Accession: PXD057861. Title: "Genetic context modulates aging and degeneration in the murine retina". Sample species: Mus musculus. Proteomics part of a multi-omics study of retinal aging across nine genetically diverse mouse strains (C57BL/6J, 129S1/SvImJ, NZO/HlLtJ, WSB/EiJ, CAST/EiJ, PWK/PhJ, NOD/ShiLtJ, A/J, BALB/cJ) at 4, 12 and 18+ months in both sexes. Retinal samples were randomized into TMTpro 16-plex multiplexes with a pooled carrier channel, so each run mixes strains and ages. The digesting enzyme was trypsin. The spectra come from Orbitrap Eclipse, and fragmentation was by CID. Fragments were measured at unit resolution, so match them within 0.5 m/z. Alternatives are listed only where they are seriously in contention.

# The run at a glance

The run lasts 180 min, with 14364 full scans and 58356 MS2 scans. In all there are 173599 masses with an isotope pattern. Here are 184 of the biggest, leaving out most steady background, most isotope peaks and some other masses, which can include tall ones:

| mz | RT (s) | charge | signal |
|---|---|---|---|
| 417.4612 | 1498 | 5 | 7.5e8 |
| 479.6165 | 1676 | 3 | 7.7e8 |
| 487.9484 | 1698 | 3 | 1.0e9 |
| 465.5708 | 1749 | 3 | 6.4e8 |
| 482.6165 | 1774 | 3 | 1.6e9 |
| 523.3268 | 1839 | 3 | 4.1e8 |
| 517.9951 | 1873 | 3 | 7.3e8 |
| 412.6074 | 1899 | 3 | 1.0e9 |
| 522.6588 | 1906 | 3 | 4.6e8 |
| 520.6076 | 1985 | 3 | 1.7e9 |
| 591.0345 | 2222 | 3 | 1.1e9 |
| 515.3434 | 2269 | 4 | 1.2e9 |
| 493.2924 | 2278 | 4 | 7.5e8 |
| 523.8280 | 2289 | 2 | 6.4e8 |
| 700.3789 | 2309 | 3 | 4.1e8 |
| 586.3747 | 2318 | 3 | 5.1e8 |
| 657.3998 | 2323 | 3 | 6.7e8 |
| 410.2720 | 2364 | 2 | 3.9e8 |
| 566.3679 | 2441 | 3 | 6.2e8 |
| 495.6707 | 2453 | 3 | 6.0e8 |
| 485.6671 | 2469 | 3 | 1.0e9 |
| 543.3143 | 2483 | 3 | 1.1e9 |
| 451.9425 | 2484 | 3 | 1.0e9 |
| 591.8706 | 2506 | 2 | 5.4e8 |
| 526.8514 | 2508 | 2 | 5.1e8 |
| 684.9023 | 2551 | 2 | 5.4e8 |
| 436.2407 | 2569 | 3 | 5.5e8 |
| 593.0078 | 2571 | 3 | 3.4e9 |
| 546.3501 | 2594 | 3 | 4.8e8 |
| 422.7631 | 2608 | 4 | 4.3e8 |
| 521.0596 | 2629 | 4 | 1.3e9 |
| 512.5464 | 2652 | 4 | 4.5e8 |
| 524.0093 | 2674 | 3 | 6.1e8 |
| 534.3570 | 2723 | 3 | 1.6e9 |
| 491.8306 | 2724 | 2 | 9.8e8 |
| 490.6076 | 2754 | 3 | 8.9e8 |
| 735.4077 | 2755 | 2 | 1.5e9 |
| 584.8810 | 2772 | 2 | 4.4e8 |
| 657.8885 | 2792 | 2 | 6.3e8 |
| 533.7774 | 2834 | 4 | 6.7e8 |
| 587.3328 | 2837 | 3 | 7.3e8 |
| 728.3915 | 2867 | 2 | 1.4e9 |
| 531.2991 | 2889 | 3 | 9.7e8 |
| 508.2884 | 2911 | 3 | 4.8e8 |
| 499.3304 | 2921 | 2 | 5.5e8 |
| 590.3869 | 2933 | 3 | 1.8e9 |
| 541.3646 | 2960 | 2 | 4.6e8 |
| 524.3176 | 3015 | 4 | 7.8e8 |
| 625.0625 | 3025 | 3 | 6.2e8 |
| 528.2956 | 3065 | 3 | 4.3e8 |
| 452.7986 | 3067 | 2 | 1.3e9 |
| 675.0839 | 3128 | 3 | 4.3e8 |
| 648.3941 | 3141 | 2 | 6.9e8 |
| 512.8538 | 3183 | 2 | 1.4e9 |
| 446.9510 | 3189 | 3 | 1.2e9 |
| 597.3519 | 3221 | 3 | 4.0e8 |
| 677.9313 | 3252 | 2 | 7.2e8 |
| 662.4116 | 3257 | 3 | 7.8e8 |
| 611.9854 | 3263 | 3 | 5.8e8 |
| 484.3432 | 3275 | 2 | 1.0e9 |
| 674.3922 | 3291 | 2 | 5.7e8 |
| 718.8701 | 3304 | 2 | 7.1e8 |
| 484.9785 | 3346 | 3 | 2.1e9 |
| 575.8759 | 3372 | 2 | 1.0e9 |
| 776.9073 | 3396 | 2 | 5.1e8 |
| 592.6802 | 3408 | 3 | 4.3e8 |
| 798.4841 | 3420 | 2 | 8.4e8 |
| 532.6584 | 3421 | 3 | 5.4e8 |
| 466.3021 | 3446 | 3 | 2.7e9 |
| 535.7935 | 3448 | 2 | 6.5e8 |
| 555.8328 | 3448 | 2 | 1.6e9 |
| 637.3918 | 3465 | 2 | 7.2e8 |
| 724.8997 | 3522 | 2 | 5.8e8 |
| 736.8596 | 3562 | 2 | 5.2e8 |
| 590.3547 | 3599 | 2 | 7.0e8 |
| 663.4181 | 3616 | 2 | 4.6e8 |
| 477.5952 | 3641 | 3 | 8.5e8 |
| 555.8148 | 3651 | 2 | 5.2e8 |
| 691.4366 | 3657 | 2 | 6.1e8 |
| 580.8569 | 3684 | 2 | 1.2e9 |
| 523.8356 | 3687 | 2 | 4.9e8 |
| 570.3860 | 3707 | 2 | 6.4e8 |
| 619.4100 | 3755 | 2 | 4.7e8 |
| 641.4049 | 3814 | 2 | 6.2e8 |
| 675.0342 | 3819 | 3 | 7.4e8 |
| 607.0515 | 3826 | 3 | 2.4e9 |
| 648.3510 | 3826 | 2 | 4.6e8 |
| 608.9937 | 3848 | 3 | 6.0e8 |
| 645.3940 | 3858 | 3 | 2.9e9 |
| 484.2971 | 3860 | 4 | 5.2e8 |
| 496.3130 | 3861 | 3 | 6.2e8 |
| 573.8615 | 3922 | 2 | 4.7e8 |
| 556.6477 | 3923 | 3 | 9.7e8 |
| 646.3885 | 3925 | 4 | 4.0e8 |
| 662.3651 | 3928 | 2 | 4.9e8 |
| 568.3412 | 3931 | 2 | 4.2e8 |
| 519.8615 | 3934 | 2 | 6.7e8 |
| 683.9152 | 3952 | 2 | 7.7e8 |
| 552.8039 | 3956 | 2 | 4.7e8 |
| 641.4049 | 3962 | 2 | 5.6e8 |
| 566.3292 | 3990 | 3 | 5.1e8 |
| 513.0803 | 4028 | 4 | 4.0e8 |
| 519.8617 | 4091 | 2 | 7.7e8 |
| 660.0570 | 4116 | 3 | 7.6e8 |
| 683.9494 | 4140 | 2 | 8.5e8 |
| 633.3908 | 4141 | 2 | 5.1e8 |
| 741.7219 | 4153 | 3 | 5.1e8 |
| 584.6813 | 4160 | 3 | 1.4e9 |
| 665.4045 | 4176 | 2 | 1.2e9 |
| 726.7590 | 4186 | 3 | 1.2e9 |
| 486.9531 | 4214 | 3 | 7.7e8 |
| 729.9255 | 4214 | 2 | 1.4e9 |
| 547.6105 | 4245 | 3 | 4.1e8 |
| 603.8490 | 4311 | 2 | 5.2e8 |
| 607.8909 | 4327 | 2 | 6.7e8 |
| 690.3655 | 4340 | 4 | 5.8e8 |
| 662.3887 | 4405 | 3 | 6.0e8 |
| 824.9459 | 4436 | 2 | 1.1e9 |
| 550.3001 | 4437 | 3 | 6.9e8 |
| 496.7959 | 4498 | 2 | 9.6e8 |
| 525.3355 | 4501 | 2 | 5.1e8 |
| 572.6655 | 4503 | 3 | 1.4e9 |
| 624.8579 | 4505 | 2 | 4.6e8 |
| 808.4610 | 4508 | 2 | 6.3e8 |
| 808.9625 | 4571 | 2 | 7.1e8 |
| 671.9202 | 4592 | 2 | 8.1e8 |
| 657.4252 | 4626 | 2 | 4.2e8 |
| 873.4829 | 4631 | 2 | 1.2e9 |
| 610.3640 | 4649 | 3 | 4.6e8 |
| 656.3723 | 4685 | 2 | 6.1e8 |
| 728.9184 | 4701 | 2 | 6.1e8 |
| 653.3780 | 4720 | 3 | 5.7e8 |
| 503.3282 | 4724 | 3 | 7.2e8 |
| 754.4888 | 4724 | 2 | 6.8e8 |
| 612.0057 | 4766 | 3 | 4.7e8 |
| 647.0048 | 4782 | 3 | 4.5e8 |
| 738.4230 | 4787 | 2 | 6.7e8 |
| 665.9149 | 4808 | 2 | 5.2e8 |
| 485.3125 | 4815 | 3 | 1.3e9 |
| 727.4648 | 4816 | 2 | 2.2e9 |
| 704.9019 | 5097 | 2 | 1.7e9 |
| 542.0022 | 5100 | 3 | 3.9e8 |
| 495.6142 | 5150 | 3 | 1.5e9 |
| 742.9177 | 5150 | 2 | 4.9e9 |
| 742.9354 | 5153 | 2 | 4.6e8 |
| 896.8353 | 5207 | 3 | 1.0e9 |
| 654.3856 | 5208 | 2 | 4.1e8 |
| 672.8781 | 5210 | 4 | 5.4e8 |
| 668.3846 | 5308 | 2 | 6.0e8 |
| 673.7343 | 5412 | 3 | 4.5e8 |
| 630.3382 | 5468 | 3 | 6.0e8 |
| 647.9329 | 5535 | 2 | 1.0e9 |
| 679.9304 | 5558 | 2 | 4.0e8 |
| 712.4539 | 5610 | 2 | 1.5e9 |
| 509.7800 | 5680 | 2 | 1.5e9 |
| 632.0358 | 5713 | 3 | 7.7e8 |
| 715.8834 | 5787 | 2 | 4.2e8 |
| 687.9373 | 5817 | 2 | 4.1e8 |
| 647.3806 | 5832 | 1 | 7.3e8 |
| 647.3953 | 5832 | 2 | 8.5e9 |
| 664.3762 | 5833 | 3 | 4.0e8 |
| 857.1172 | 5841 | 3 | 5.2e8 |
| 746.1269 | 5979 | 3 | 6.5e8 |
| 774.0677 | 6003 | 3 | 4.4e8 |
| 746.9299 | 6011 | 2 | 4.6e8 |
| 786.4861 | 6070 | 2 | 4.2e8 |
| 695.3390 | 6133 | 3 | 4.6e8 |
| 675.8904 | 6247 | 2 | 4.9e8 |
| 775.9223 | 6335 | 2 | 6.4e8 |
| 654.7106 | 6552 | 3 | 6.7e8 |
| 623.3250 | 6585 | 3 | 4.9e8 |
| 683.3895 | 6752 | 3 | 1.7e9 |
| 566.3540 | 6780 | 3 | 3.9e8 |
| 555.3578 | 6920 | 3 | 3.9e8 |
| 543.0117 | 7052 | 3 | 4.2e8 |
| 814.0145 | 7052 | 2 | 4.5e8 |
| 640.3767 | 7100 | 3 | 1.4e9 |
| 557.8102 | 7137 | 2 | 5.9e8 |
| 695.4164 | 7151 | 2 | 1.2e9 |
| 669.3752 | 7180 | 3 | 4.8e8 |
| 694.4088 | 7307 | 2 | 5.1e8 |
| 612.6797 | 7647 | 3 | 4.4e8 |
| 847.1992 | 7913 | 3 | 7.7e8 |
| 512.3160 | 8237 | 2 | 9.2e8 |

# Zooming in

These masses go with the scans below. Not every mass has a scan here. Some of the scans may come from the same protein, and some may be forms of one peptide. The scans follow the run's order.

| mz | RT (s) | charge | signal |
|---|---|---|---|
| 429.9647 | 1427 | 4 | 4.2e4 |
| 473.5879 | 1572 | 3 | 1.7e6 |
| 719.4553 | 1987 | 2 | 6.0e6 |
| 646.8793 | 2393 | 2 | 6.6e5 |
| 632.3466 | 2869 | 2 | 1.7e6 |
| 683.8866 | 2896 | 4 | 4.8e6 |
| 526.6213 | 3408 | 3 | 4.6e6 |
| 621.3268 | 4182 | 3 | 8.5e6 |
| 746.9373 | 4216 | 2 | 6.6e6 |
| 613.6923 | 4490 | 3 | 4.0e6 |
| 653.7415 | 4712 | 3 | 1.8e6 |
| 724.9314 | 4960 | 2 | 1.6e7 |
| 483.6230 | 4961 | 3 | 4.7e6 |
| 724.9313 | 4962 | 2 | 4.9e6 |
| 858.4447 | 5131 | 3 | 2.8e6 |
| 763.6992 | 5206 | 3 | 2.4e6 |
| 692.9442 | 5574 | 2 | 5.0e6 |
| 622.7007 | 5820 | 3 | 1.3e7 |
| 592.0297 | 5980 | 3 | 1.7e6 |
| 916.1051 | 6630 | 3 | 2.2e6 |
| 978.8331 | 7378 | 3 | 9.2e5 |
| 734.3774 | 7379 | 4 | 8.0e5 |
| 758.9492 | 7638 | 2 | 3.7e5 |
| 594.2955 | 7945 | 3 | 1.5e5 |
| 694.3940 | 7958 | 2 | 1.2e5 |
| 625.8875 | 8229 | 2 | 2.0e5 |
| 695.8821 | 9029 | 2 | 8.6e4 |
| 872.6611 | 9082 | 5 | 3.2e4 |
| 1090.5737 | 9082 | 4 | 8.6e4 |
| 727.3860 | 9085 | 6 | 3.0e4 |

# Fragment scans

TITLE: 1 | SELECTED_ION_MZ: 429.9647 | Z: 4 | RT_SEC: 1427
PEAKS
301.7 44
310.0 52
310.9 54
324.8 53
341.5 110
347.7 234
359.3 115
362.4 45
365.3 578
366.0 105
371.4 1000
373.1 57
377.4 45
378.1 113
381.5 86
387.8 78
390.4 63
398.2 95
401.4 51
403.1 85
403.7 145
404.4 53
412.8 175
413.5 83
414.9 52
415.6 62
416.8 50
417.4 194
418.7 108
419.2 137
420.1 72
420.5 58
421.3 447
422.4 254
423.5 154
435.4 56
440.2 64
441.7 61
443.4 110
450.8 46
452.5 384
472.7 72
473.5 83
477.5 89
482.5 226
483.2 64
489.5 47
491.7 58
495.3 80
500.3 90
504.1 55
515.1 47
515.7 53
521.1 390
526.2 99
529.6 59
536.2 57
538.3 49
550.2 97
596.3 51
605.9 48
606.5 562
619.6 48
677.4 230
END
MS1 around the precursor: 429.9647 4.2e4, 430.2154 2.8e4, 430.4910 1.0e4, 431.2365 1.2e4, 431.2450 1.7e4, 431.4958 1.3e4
Matched peaks:
y4	482.5
y5 +H	619.6
y8 2+ +GQV	452.5
y9 2+ +H	521.1
y10 3+ +A	371.4
b3 +[TMTpro]-EGD	606.5
b4 +A	677.4
b7 2+ +HGQ	500.3
b8 2+ +V	550.2
b2-H2O	473.5
Rank 1: [TMTpro]-EGDAHGQVHSYGR (90%)
From: Peroxisomal ATPase PEX1 (Pex1, Q5BL07)

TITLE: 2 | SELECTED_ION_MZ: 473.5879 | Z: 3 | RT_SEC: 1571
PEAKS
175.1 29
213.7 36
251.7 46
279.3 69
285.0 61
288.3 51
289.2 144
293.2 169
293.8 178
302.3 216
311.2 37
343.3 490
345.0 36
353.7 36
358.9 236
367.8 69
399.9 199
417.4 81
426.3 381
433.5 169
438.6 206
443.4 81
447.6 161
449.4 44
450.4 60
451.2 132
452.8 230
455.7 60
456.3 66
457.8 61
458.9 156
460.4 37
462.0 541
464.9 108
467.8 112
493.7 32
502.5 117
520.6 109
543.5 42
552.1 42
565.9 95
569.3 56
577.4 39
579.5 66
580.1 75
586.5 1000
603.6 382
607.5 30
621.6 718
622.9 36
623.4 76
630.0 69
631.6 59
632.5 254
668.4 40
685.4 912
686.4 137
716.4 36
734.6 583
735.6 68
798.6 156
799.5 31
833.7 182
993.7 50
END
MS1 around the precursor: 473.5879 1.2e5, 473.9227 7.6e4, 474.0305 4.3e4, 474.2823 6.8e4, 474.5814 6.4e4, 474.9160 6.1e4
Matched peaks:
y2 +NR	289.2
y3 +H	426.3
y4 +C[Carbamidomethyl]	586.5
y4 2+	293.8
y5 +V	685.4
y5 2+	343.3
y6 +I	798.6
y6 2+	399.9
y7 2+ +T	450.4
b1 +[TMTpro]-Q	433.5
b2 +S	520.6
b3 +T	621.6
b4 +I	734.6
b5 +V	833.7
b5 2+	417.4
b6 +C[Carbamidomethyl]	993.7
b7 2+ +H	565.9
b8 2+ +N	622.9
b2-H2O	502.5
b4-H2O 2+	358.9
precursor-H2O 3+	467.8
y5 M+1	686.4
b4 M+1	735.6
y6 M+1	799.5
Rank 1: [TMTpro]-QSTIVC[Carbamidomethyl]HNR (99%)
From: DNA damage-binding protein 1 (Ddb1, Q3U1J4)

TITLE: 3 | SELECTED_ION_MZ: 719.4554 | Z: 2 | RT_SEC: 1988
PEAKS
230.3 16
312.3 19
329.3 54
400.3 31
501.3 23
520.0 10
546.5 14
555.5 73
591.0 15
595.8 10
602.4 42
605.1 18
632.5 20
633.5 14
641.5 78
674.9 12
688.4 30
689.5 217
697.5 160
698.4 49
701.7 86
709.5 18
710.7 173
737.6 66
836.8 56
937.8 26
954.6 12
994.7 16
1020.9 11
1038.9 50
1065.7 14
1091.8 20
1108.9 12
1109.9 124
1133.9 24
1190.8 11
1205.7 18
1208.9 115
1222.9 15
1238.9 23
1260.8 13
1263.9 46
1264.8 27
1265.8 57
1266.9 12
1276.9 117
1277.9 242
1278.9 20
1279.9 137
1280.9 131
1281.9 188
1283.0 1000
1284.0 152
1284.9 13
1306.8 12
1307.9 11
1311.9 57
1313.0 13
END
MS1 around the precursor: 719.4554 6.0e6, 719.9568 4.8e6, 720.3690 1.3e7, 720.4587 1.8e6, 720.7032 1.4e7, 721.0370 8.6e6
Matched peaks:
y3 +PGR	329.3
y4 +A	400.3
y5 +T	501.3
y6 +T	602.4
y7 +V	701.7
b1 +[TMTpro]-K[TMTpro]	737.6
b2 +V	836.8
b3 +T	937.8
b4 +T	1038.9
b5 +A	1109.9
b5 2+	555.5
b7 +PG	1263.9
precursor-H2O 2+	710.7
b7 M+1	1264.8
Rank 1: [TMTpro]-K[TMTpro]VTTAPGR (99%)
From: High mobility group protein HMG-I/HMG-Y (Hmga1, P17095)

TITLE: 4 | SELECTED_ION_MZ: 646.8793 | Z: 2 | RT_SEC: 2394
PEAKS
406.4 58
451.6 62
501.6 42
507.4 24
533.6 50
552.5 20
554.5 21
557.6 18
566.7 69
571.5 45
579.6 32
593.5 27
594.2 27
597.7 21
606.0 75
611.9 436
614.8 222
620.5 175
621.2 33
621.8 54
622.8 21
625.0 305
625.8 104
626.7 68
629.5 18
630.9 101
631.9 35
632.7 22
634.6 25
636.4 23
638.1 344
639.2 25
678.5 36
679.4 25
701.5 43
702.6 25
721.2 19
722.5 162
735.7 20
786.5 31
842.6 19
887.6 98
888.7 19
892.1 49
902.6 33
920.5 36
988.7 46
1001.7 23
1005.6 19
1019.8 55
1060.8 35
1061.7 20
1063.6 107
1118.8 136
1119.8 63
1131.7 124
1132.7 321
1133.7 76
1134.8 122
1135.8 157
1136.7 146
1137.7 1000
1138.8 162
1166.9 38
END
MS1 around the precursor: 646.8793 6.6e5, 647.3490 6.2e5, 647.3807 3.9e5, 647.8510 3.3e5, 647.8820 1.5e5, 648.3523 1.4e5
Matched peaks:
y5	571.5
y7 +NT	786.5
y8 +T	887.6
b1 +[TMTpro]-T	406.4
b2 +T	507.4
b4 +NT	722.5
b6 +PT	920.5
b7 +V	1019.8
b8 +V	1118.8
b6-H2O	902.6
b7-H2O	1001.7
a3	593.5
precursor-H2O 2+	638.1
y8 M+1	888.7
b8 M+1	1119.8
Rank 1: [TMTpro]-TTNTPTVVR (90%)
From: Host cell factor 1 (Hcfc1, Q61191)

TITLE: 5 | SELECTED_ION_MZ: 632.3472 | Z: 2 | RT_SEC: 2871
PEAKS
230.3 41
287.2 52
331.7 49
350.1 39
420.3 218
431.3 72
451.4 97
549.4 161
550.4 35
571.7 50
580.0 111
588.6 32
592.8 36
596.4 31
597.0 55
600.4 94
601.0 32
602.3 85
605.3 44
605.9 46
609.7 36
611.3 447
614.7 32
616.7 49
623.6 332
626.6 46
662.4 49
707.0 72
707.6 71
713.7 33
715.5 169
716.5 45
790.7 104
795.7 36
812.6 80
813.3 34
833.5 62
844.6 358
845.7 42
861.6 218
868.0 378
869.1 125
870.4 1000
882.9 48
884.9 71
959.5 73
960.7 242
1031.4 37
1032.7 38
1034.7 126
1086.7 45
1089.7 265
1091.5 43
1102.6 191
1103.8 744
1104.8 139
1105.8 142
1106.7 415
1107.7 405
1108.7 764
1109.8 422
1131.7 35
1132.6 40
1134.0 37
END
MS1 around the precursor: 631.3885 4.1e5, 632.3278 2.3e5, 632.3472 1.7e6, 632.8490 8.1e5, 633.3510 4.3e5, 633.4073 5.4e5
Matched peaks:
y5	602.3
y6 +I	715.5
y7 +E	844.6
b1 +[TMTpro]-D	420.3
b2 +E	549.4
b3 +I	662.4
b4 +Q	790.7
b5 +A	861.6
b6 +V	960.7
b7 +E	1089.7
y2-NH3	287.2
precursor-H2O 2+	623.6
b2 M+1	550.4
y6 M+1	716.5
y7 M+1	845.7
Rank 1: [TMTpro]-DEIQAVER (90%)
From: Cytoplasmic aconitate hydratase (Aco1, P28271)

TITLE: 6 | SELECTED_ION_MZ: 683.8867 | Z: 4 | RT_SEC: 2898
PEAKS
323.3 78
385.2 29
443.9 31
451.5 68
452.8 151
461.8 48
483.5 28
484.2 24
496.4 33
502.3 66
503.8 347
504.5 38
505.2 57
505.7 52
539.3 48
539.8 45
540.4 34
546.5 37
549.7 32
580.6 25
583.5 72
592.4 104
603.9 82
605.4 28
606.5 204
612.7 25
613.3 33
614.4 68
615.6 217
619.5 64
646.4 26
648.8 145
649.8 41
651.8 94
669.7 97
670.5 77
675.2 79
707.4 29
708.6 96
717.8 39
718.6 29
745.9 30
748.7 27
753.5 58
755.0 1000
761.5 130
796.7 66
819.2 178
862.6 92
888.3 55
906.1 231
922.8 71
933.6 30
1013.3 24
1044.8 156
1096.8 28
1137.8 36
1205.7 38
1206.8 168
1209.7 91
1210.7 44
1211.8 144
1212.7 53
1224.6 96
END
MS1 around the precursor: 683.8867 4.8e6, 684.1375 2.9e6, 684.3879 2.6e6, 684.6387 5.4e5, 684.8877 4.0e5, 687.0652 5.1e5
Matched peaks:
y1 +K[TMTpro]	451.5
y2 +E	580.6
y3 +Q	708.6
y8 2+	755.0
y8 3+	503.8
y9 2+ +Q	819.2
y10 2+ +S	862.6
y11 2+ +S	906.1
b6	922.8
b8 +SS	1096.8
b9 +Q	1224.6
b12 2+ +PLA	753.5
b14 2+ +SK[TMTpro]	1013.3
b16 3+ +QE	761.5
y5-H2O	1209.7
b9-H2O	1206.8
b9-H2O 2+	603.9
y5-H2O M+1	1210.7
Rank 1: [Acetyl]-SESGSK[TMTpro]SSQPLASK[TMTpro]QEK[TMTpro] (99%)
From: High mobility group protein HMG-I/HMG-Y (Hmga1, P17095)

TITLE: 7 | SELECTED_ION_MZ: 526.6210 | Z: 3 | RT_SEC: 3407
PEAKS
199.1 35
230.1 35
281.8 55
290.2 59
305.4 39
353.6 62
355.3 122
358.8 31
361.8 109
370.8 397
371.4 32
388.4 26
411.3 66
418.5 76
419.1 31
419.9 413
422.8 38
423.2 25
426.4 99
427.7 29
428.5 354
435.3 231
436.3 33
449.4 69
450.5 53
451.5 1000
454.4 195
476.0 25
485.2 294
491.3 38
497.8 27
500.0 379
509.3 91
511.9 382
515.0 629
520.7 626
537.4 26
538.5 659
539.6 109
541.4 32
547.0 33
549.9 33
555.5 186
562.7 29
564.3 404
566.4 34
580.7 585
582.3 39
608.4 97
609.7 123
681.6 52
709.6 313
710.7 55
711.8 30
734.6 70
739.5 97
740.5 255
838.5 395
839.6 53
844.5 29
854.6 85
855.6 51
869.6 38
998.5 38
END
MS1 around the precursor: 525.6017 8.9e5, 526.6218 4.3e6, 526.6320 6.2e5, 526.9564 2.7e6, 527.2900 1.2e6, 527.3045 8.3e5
Matched peaks:
y1 +K[TMTpro]	451.5
y3 +C[Carbamidomethyl]E	740.5
y3 2+	370.8
y4 +E	869.6
y4 2+	435.3
b1 +[TMTpro]-L	418.5
b3 +YQ	709.6
b3 2+	355.3
b4 +E	838.5
b4 2+	419.9
b5 +C[Carbamidomethyl]	998.5
b6 2+ +E	564.3
y4-H2O 2+	426.4
b6-H2O 2+	555.5
a3	681.6
y2 or y6 2+	580.7
precursor-H2O 3+	520.7
b3 M+1	710.7
b4 M+1	839.6
Rank 1: [TMTpro]-LYQEC[Carbamidomethyl]EK[TMTpro] (75%)
From: Heat shock 70 kDa protein 4L (Hspa4l, P48722), if the peptide is right

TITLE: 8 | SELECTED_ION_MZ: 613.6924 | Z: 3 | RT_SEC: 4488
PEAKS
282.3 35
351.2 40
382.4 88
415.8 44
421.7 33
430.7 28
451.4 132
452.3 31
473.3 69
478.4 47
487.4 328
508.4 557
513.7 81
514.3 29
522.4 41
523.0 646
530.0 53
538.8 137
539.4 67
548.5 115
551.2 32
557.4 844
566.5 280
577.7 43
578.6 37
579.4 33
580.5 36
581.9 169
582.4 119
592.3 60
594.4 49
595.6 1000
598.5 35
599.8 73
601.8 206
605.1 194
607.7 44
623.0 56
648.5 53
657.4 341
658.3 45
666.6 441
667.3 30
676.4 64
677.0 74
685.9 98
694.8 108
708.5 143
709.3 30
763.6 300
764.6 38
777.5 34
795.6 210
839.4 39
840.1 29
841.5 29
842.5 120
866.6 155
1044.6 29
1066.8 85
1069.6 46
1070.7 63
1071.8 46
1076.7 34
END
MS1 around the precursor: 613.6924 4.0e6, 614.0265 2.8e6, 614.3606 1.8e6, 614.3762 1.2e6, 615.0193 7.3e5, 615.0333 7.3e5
Matched peaks:
y1 +K[TMTpro]	451.4
y2 +G	508.4
y3 +S	595.6
y4 +L	708.5
y5 +S	795.6
y6 +A	866.6
y8 +PL	1076.7
y8 2+	538.8
y9 2+ +S	582.4
b2 +[TMTpro]-FS	539.4
b3 +H	676.4
b4 +S	763.6
b4 2+	382.4
b6 2+ +PL	487.4
b7 +A	1044.6
b7 2+	523.0
b8 2+ +S	566.5
b9 2+ +L	623.0
b10 2+ +S	666.6
b5-H2O	842.5
b8-H2O 2+	557.4
b10-H2O 2+	657.4
a3	648.5
y11 2+ or b11 2+	694.8
b4 M+1	764.6
Rank 1: [TMTpro]-FSHSPLASLSGK[TMTpro] (99%)
From: Potassium voltage-gated channel subfamily B member 1 (Kcnb1, Q03717)

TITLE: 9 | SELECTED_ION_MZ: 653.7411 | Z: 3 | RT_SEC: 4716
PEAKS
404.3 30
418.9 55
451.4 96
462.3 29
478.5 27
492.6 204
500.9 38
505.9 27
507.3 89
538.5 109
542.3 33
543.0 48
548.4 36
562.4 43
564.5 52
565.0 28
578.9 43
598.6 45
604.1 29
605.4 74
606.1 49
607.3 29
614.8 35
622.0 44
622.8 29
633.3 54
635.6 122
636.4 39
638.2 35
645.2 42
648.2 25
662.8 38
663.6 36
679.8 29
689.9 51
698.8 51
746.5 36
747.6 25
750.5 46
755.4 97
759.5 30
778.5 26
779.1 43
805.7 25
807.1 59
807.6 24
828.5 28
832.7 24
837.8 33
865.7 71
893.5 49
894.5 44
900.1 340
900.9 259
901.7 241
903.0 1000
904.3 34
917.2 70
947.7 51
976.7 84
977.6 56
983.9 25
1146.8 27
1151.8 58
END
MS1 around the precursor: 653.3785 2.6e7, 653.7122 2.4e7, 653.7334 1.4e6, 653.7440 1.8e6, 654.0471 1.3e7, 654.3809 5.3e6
Matched peaks:
y1 +K[TMTpro]	451.4
y2 +L	564.5
y3 +A	635.6
y4 +D	750.5
y6 +PE	976.7
b1 +[TMTpro]-V	404.3
b3 +K[TMTpro]F	983.9
b3 2+	492.6
b8 2+	755.4
y3 M+1	636.4
y6 M+1	977.6
Rank 1: [TMTpro]-VK[TMTpro]FPEDALK[TMTpro] (99%)
From: Tudor domain-containing protein 7 (Tdrd7, Q8K1H1)

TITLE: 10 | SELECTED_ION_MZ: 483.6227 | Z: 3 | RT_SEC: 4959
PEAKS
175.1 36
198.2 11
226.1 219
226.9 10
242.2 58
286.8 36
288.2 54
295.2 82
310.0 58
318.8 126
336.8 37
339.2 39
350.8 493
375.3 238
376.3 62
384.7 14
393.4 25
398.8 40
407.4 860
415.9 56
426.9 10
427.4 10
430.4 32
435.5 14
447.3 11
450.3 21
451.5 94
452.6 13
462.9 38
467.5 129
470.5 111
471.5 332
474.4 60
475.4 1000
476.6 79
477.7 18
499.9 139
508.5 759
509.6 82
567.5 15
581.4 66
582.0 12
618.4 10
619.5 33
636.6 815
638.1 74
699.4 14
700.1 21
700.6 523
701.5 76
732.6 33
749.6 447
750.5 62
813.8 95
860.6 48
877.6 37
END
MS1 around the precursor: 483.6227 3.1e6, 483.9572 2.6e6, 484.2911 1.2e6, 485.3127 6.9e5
Matched peaks:
y1 +R	175.1
y2 +L	288.2
y3 +Y	451.5
y3 2+	226.1
y4 +G	508.5
y5 +Q	636.6
y5 2+	318.8
y6 +L	749.6
y6 2+	375.3
y7 +Q	877.6
b2 +[TMTpro]-AV	475.4
b4 +PQ	700.6
b5 +L	813.8
b5 2+	407.4
b6 2+ +Q	471.5
b7 2+ +G	499.9
b9 2+ +YL	638.1
y6-NH3	732.6
y3 M+1	452.6
b2 M+1	476.6
y4 M+1	509.6
b4 M+1	701.5
y6 M+1	750.5
Rank 1: [TMTpro]-AVPQLQGYLR (99%)
From: Large ribosomal subunit protein eL6 (Rpl6, P47911)

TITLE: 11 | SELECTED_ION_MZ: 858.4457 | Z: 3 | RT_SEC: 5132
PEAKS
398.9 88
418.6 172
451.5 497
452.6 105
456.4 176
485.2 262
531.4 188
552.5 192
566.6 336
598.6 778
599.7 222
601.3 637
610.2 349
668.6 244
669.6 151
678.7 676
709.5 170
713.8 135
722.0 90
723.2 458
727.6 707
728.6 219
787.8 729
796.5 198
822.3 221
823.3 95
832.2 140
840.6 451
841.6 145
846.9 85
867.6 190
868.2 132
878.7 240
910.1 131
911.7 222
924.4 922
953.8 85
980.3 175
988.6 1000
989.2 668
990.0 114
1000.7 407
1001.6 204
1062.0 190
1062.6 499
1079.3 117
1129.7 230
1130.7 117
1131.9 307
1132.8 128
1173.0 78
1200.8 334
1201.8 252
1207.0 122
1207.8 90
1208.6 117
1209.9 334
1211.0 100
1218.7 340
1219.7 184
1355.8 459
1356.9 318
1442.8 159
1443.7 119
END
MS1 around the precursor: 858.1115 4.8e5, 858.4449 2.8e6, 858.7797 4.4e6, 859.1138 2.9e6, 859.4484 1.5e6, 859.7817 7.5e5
Matched peaks:
y1 +K[TMTpro]	451.5
y2 +F	598.6
y3 +E	727.6
y4 +L	840.6
y5 +C[Carbamidomethyl]	1000.7
y6 +E	1129.7
y8 +PE	1355.8
y8 2+	678.7
y9 +S	1442.8
y9 2+	722.0
y11 2+ +GY	832.2
y13 2+ +QD	953.8
b2 +[TMTpro]-II	531.4
b3 +H	668.6
b4 +Q	796.5
b4 2+	398.9
b5 +D	911.7
b5 2+	456.4
b6 2+ +G	485.2
b7 +Y	1131.9
b7 2+	566.6
b8 +S	1218.7
b8 2+	610.2
b10 2+ +PE	723.2
b11 2+ +E	787.8
b12 2+ +C[Carbamidomethyl]	867.6
b13 2+ +L	924.4
b14 2+ +E	988.6
y3-H2O	709.5
b8-H2O	1200.8
y1 M+1	452.6
y2 M+1	599.7
y3 M+1	728.6
y4 M+1	841.6
y5 M+1	1001.6
y6 M+1	1130.7
b7 M+1	1132.8
b8-H2O M+1	1201.8
b8 M+1	1219.7
y8 M+1	1356.9
y9 M+1	1443.7
Rank 1: [TMTpro]-IIHQDGYSPEEC[Carbamidomethyl]LEFK[TMTpro] (99%)
From: Guanine nucleotide-binding protein G(t) subunit alpha-2 (Gnat2, P50149)

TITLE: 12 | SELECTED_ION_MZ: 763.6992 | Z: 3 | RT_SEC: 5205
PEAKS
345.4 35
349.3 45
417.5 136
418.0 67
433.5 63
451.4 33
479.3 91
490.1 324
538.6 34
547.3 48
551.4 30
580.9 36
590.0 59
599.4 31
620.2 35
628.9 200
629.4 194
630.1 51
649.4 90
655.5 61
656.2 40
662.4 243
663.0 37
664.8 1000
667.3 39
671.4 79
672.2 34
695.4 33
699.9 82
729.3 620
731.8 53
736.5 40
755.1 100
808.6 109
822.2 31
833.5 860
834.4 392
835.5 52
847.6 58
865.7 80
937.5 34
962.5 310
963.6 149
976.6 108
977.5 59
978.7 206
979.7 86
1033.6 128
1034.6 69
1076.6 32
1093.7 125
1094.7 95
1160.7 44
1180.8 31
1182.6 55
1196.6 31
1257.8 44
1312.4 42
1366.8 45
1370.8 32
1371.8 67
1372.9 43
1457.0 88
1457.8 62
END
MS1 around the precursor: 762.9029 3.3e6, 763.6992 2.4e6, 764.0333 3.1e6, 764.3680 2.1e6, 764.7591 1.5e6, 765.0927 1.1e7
Matched peaks:
y6	649.4
y7 +S	736.5
y8 +P	833.5
y8 2+	417.5
y9 +E	962.5
y10 +A	1033.6
y11 +Y	1196.6
b4	695.4
b5 +L	808.6
b6 +G	865.7
b7 +I	978.7
b7 2+	490.1
b8 +D	1093.7
b9 2+ +Y	628.9
b10 2+ +A	664.8
b11 +E	1457.0
b11 2+	729.3
y11-H2O 2+	590.0
b6-H2O	847.6
b10-H2O 2+	655.5
a2	479.3
y8 M+1	834.4
y9 M+1	963.6
b7 M+1	979.7
y10 M+1	1034.6
b8 M+1	1094.7
b11 M+1	1457.8
Rank 1: [TMTpro]-AMSTLGIDYAEPSC[Carbamidomethyl]ADAGR (99%)
From: Guanine nucleotide-binding protein G(t) subunit alpha-2 (Gnat2, P50149)

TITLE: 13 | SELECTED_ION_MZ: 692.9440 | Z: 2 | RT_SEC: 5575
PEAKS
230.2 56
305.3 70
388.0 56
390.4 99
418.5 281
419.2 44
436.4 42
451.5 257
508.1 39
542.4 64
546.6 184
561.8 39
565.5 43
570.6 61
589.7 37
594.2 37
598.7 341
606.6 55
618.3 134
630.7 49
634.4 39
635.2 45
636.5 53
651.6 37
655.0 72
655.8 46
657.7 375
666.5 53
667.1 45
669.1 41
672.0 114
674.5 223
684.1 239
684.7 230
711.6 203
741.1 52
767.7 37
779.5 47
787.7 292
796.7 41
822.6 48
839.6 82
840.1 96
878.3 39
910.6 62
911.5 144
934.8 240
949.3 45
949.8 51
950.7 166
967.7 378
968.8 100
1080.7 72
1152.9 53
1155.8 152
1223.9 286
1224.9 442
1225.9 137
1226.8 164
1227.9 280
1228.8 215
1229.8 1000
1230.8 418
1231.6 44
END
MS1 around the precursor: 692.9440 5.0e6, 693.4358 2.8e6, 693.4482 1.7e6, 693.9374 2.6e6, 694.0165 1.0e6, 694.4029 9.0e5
Matched peaks:
y1 +K[TMTpro]	451.5
y3 +FL	711.6
y4 +Q	839.6
y5 +A	910.6
y6 +G	967.7
b1 +[TMTpro]-L	418.5
b3 +GA	546.6
b4 +Q	674.5
b6 +FL	934.8
y4-NH3	822.6
y6-H2O	949.8
y6-NH3	950.7
a1	390.4
precursor-H2O 2+	684.1
y6 M+1	968.8
Rank 1: [TMTpro]-LGAQFLK[TMTpro] (90%)
From: Putative aspartate aminotransferase, cytoplasmic 2 (Got1l1, Q7TSV6) (or a close relative)

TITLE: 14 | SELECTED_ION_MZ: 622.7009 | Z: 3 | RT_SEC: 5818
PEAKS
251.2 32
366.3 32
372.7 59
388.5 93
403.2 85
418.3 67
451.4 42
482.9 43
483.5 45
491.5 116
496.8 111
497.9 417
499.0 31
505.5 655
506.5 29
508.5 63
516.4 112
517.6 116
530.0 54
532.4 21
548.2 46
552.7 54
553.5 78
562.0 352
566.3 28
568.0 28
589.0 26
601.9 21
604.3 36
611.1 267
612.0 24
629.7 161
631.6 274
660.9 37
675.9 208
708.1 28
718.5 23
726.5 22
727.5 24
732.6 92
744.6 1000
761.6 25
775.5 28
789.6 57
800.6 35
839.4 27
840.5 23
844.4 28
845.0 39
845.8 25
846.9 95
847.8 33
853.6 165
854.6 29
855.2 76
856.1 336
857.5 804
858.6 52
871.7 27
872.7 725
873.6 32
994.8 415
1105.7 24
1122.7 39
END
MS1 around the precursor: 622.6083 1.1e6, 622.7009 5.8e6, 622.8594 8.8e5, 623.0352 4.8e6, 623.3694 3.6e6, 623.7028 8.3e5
Matched peaks:
y3 +NNR	403.2
y4 +L	516.4
y5 +L	629.7
y7 +LD	857.5
y8 +H	994.8
y8 2+	497.9
b1 +[TMTpro]-L	418.3
b2 +V	517.6
b3 +N	631.6
b5 +LQ	872.7
b6 2+ +H	505.5
b10 2+	732.6
b11 2+ +N	789.6
b12 2+ +N	846.9
b6-H2O 2+ or b6-NH3 2+	496.8
y9 2+ or b7 2+	562.0
y6 or b4	744.6
y7 M+1	858.6
b5 M+1	873.6
Rank 1: [TMTpro]-LVNLQHLDLLNNR (99%)
From: Leucine-rich repeat-containing protein 59 (Lrrc59, Q922Q8)

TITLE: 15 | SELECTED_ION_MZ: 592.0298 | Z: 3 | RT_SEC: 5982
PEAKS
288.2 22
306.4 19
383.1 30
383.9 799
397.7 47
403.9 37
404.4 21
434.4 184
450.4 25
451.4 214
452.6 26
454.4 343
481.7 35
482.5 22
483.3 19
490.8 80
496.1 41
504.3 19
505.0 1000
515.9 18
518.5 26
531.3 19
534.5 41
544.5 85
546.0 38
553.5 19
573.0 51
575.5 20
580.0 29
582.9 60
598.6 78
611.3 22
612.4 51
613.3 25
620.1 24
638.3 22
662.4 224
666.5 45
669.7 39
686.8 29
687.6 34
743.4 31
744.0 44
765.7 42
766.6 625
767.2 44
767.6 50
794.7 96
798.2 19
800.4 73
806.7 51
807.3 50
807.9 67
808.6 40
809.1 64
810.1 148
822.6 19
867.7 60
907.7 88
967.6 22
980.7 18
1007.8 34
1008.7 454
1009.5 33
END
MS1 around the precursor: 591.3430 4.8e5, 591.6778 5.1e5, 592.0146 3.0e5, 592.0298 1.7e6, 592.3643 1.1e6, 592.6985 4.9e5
Matched peaks:
y1 +K[TMTpro]	451.4
y2 +F	598.6
y3 +A	669.7
y4 +P	766.6
y4 2+	383.9
y5 +T	867.7
y6 +I	980.7
b3 +[TMTpro]-YVV	666.5
b4 +Q	794.7
b5 +I	907.7
b5 2+	454.4
b6 +T	1008.7
b6 2+	505.0
b9 2+ +PAF	662.4
b7-H2O 2+	544.5
y5 2+ or y1-NH3	434.4
b6 M+1	1009.5
Rank 1: [TMTpro]-YVVQITPAFK[TMTpro] (99%)
From: Putative nucleotidyltransferase MAB21L1 (Mab21l1, O70299) (or a close relative)

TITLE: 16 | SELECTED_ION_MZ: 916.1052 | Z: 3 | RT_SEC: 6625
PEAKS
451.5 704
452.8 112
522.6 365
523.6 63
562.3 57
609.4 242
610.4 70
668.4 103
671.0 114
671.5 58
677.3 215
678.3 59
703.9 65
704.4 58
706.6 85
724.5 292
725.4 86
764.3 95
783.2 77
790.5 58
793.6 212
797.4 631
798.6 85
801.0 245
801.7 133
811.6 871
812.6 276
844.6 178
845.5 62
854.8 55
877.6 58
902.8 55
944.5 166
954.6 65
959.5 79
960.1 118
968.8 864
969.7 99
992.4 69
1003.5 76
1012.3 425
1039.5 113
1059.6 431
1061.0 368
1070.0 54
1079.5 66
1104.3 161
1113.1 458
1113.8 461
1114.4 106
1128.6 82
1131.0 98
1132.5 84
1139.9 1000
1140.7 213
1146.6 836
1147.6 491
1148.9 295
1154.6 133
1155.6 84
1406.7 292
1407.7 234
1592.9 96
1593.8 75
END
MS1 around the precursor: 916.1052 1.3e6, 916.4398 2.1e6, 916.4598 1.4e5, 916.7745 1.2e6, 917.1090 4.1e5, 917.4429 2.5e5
Matched peaks:
y1 +K[TMTpro]	451.5
y2 +A	522.6
y3 +S	609.4
y4 +D	724.5
y5 +S	811.6
y7 +DI	1039.5
y8 +D	1154.6
y9 2+ +W	671.0
y11 2+ +PY	801.0
y12 2+ +S	844.6
b3 +[TMTpro]-AEY	668.4
b5 +EF	944.5
b6 +D	1059.6
b7 +S	1146.6
b9 +PY	1406.7
b9 2+	703.9
b10 +W	1592.9
b13 2+ +DDI	968.8
b14 2+ +S	1012.3
b16 2+ +DS	1113.1
b17 2+ +A	1148.9
y5-H2O	793.6
b7-H2O	1128.6
b13-H2O 2+	959.5
b17-H2O 2+	1139.9
y2 M+1	523.6
y3 M+1	610.4
y4 M+1	725.4
y5 M+1	812.6
b7 M+1	1147.6
y8 M+1	1155.6
b9 M+1	1407.7
b10 M+1	1593.8
Rank 1: [TMTpro]-AEYEFDSPYWDDISDSAK[TMTpro] (99%)
From: Calcium/calmodulin-dependent protein kinase type 1D (Camk1d, Q8BW96) (or a close relative)

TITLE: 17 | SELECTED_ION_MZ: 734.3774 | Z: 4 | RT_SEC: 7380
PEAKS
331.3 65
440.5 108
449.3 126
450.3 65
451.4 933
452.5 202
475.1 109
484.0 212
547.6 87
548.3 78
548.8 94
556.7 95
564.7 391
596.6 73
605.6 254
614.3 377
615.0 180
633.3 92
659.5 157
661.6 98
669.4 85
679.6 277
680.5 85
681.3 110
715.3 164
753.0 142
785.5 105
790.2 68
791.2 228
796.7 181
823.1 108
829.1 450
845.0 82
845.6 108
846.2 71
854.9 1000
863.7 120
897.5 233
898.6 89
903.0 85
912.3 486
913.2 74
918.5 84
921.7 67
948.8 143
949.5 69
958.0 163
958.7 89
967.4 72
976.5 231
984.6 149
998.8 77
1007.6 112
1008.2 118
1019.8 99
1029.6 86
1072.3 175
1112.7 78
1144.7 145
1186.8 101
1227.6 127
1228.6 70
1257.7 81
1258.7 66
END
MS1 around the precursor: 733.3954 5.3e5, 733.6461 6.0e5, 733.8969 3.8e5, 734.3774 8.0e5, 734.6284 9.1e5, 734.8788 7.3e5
Matched peaks:
y1 +K[TMTpro]	451.4
y2 +L	564.7
y3 +D	679.6
y5 +EL	921.7
y12 2+	854.9
y13 2+ +D	912.3
y14 2+ +Q	976.5
y15 2+ +S	1019.8
b5	897.5
b6 +S	984.6
b7 +Q	1112.7
b8 +D	1227.6
b8 2+	614.3
b14 2+	958.0
b15 2+ +V	1007.6
b16 2+ +E	1072.3
y12-H2O 2+	845.6
b15-H2O 2+	998.8
y1 M+1	452.5
y3 M+1	680.5
b5 M+1	898.6
b8 M+1	1228.6
Rank 1: [TMTpro]-DFNDTSQDPDFTQVVELDLK[TMTpro] (99%)
From: Cytoplasmic aconitate hydratase (Aco1, P28271)

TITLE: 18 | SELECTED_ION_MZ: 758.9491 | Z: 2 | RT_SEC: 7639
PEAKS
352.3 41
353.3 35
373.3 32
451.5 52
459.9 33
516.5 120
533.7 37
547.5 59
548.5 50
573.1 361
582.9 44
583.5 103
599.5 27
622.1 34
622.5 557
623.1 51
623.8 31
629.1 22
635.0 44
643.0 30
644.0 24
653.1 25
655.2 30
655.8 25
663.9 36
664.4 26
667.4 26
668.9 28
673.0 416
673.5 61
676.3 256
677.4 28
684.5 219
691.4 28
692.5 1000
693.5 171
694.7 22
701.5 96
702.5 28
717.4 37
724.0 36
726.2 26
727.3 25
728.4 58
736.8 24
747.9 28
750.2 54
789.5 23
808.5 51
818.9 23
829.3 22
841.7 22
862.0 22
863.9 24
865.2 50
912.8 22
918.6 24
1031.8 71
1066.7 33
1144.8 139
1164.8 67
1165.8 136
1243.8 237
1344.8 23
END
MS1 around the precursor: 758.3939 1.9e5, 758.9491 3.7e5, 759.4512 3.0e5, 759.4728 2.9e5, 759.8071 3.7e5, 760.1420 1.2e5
Matched peaks:
y4	373.3
y6 +LL	599.5
b6	918.6
b7 +L	1031.8
b8 +L	1144.8
b9 +V	1243.8
b10 +T	1344.8
y11-H2O	1066.7
Rank 1: [TMTpro]-QLDSGLLLVTGP (90%)
From: Large ribosomal subunit protein eL6 (Rpl6, P47911)

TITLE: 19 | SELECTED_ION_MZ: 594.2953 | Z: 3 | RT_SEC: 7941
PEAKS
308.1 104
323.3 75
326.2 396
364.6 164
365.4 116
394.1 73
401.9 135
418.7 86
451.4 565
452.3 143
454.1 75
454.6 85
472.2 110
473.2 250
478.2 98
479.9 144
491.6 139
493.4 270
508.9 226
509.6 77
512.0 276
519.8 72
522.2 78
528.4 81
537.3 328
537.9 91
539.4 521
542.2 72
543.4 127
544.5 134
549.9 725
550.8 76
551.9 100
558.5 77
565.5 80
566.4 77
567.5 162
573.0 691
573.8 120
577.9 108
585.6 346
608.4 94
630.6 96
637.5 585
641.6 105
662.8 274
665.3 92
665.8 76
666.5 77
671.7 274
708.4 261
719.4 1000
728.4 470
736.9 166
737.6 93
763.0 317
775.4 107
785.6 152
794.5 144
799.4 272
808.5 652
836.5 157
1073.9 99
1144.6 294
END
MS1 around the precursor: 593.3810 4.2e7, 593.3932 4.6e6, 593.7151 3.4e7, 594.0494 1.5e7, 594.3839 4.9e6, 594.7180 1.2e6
Matched peaks:
y2 +C[Carbamidomethyl]F	326.2
y5 +PTI	637.5
y6 +A	708.4
y7 +Q	836.5
b2 +[TMTpro]-FL	565.5
b4 +YG	785.6
b7 +C[Carbamidomethyl]QA	1144.6
b7 2+	573.0
b11 2+	808.5
y2-H2O	308.1
y4-H2O	522.2
b6-H2O 2+	528.4
b10-H2O 2+	719.4
b6 2+ or a2	537.3
b3 or b10 2+	728.4
Rank 1: [TMTpro]-FLYGC[Carbamidomethyl]QAPTIC[Carbamidomethyl]F (99%)
From: DNA damage-binding protein 1 (Ddb1, Q3U1J4)

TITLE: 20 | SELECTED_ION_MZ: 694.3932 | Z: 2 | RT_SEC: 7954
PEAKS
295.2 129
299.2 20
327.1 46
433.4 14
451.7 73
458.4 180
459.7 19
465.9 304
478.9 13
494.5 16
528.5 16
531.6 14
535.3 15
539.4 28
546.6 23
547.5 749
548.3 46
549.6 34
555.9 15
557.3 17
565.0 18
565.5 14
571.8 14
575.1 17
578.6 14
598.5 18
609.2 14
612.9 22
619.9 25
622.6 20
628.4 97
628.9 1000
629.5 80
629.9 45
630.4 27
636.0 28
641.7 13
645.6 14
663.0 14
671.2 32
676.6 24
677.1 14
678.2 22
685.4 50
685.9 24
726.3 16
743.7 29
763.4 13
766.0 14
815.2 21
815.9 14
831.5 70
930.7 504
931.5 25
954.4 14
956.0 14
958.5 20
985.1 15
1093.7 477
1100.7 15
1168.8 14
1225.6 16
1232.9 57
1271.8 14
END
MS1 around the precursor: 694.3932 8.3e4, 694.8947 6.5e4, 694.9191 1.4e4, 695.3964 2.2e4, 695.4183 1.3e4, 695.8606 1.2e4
Matched peaks:
y2 +YL	295.2
y3 +Y	458.4
b5	831.5
b6 +V	930.7
b7 +Y	1093.7
y4-H2O	539.4
y5 or b3-NH3	628.4
precursor-H2O 2+	685.4
b6 M+1	931.5
Rank 1: [TMTpro]-QVLDAVYYL (99%)
From: Calcium/calmodulin-dependent protein kinase type 1D (Camk1d, Q8BW96)

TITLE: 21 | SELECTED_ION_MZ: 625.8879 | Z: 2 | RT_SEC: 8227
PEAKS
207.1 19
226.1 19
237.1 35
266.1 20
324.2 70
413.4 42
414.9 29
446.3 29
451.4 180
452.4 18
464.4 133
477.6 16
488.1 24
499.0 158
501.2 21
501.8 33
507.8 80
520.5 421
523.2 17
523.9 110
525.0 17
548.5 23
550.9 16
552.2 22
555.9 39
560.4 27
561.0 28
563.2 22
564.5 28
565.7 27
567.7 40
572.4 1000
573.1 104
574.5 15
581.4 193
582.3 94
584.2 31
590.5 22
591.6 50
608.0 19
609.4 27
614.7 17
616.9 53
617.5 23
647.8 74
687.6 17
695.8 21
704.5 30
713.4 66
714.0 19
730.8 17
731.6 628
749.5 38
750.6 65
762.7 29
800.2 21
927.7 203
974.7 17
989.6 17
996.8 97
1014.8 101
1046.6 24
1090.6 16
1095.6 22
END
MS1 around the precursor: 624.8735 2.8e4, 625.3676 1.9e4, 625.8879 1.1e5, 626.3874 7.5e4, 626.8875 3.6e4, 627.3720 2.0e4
Matched peaks:
y2 +FA	237.1
y3 +S	324.2
y5 +PV	520.5
b4	731.6
b6 +PV	927.7
b7 +S	1014.8
b7-H2O	996.8
a3	590.5
Rank 1: [TMTpro]-LVTLPVSFA (45%)
From: Leucine-rich repeat-containing protein 59 (Lrrc59, Q922Q8), if the peptide is right

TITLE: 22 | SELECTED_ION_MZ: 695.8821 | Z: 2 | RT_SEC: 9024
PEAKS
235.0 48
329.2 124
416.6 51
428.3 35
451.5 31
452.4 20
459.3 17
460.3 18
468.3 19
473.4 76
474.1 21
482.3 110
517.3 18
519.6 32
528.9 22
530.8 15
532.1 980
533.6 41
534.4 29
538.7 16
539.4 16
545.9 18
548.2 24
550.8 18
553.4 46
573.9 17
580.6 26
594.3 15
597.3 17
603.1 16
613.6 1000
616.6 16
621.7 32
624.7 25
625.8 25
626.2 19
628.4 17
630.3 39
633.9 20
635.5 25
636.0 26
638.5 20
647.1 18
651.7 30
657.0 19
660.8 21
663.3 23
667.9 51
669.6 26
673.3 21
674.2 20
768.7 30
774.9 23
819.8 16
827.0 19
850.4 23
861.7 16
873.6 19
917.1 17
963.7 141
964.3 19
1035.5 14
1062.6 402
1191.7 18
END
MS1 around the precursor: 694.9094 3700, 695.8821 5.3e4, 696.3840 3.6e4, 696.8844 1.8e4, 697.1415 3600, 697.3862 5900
Matched peaks:
y2 +YF	329.2
y3 +V	428.3
b2 +[TMTpro]-DV	519.6
b5 +PFS	850.4
b6 +I	963.7
b7 +V	1062.6
Rank 1: [TMTpro]-DVPFSIVYF (75%)
From: Mitochondrial glutamate carrier 1 (Slc25a22, Q9D6M3), if the peptide is right

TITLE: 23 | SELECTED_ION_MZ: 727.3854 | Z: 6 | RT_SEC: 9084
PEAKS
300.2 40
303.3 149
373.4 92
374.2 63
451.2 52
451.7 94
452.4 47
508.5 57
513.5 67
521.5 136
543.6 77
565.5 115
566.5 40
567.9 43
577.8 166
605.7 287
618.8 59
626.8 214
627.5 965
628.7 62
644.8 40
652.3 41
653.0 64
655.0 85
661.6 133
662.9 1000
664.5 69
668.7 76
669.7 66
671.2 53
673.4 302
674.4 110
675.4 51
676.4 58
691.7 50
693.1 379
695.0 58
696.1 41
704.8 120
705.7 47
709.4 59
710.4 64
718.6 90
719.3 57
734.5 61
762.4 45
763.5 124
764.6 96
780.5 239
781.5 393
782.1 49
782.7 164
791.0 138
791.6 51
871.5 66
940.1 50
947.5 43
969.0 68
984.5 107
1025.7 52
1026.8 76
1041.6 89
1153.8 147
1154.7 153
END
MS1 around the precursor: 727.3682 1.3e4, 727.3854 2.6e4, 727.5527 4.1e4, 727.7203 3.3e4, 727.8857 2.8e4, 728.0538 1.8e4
Matched peaks:
y1 +K[TMTpro]	451.7
y2 +G	508.5
y3 +P	605.7
y8 2+	543.6
y11 2+ +PTT	693.1
b5	871.5
b6 +L	984.5
b7 +G	1041.6
b7 2+	521.5
Rank 1: [TMTpro]-FC[Carbamidomethyl]SGDLGPESILPDTQLLDPMLAEAPTTPLAQAPGK[TMTpro] (90%)
From: Long-chain fatty acid transport protein 1 (Slc27a1, Q60714)

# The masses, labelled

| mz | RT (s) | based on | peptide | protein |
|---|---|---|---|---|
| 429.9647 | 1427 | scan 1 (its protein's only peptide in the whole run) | [TMTpro]-EGDAHGQVHSYGR | Pex1 (rests on one peptide) |
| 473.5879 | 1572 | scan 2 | [TMTpro]-QSTIVC[Carbamidomethyl]HNR | Ddb1 |
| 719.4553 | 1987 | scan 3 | [TMTpro]-K[TMTpro]VTTAPGR | Hmga1 |
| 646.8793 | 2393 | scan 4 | [TMTpro]-TTNTPTVVR | Hcfc1 |
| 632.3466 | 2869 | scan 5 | [TMTpro]-DEIQAVER | Aco1 |
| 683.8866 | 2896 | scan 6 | [Acetyl]-SESGSK[TMTpro]SSQPLASK[TMTpro]QEK[TMTpro] | Hmga1 |
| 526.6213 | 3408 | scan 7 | [TMTpro]-LYQEC[Carbamidomethyl]EK[TMTpro] (uncertain) | Hspa4l, if the peptide is right |
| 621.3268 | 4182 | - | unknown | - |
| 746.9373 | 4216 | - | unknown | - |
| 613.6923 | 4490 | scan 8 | [TMTpro]-FSHSPLASLSGK[TMTpro] | Kcnb1 |
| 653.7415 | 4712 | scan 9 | [TMTpro]-VK[TMTpro]FPEDALK[TMTpro] | Tdrd7 |
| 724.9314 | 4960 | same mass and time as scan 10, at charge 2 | [TMTpro]-AVPQLQGYLR | Rpl6 |
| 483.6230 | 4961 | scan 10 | [TMTpro]-AVPQLQGYLR | Rpl6 |
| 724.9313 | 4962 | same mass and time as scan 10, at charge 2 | [TMTpro]-AVPQLQGYLR | Rpl6 |
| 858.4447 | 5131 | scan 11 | [TMTpro]-IIHQDGYSPEEC[Carbamidomethyl]LEFK[TMTpro] | Gnat2 |
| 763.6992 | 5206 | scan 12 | [TMTpro]-AMSTLGIDYAEPSC[Carbamidomethyl]ADAGR | Gnat2 |
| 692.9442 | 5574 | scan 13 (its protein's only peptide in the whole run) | [TMTpro]-LGAQFLK[TMTpro] | Got1l1 (or a close relative) (rests on one peptide) |
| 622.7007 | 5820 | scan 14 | [TMTpro]-LVNLQHLDLLNNR | Lrrc59 |
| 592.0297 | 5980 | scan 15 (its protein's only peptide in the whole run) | [TMTpro]-YVVQITPAFK[TMTpro] | Mab21l1 (or a close relative) (rests on one peptide) |
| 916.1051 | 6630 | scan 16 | [TMTpro]-AEYEFDSPYWDDISDSAK[TMTpro] | Camk1d (or a close relative) |
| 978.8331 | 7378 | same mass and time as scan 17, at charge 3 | [TMTpro]-DFNDTSQDPDFTQVVELDLK[TMTpro] | Aco1 |
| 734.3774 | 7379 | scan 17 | [TMTpro]-DFNDTSQDPDFTQVVELDLK[TMTpro] | Aco1 |
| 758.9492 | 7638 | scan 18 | [TMTpro]-QLDSGLLLVTGP | Rpl6 |
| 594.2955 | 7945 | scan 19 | [TMTpro]-FLYGC[Carbamidomethyl]QAPTIC[Carbamidomethyl]F | Ddb1 |
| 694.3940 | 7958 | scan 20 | [TMTpro]-QVLDAVYYL | Camk1d |
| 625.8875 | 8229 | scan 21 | [TMTpro]-LVTLPVSFA (only a guess) | Lrrc59, if the peptide is right |
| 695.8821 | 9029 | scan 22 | [TMTpro]-DVPFSIVYF (uncertain) | Slc25a22, if the peptide is right |
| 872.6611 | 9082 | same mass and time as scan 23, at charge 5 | [TMTpro]-FC[Carbamidomethyl]SGDLGPESILPDTQLLDPMLAEAPTTPLAQAPGK[TMTpro] | Slc27a1 |
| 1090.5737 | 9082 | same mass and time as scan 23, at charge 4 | [TMTpro]-FC[Carbamidomethyl]SGDLGPESILPDTQLLDPMLAEAPTTPLAQAPGK[TMTpro] | Slc27a1 |
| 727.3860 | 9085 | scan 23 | [TMTpro]-FC[Carbamidomethyl]SGDLGPESILPDTQLLDPMLAEAPTTPLAQAPGK[TMTpro] | Slc27a1 |

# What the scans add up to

- Scans 2 and 19: 2 peptides of DNA damage-binding protein 1 (Ddb1, Q3U1J4). These scans cover residues 169-180 and 255-263 of its 1140 residues.
- Scans 3 and 6: 2 peptides of High mobility group protein HMG-I/HMG-Y (Hmga1, P17095). These scans cover residues 2-18 and 74-81 of its 107 residues.
- Scans 5 and 17: 2 peptides of Cytoplasmic aconitate hydratase (Aco1, P28271). These scans cover residues 345-364 and 594-601 of its 889 residues.
- Scans 10 and 18: 2 peptides of Large ribosomal subunit protein eL6 (Rpl6, P47911). These scans cover residues 175-186 and 271-280 of its 296 residues.
- Scans 11 and 12: 2 peptides of Guanine nucleotide-binding protein G(t) subunit alpha-2 (Gnat2, P50149). These scans cover residues 55-70 and 87-105 of its 354 residues.
- Scans 16 and 20: 2 peptides of Calcium/calmodulin-dependent protein kinase type 1D (Camk1d, Q8BW96). These scans cover residues 127-135 and 236-253 of its 385 residues. 1 of the peptides could also come from a close relative.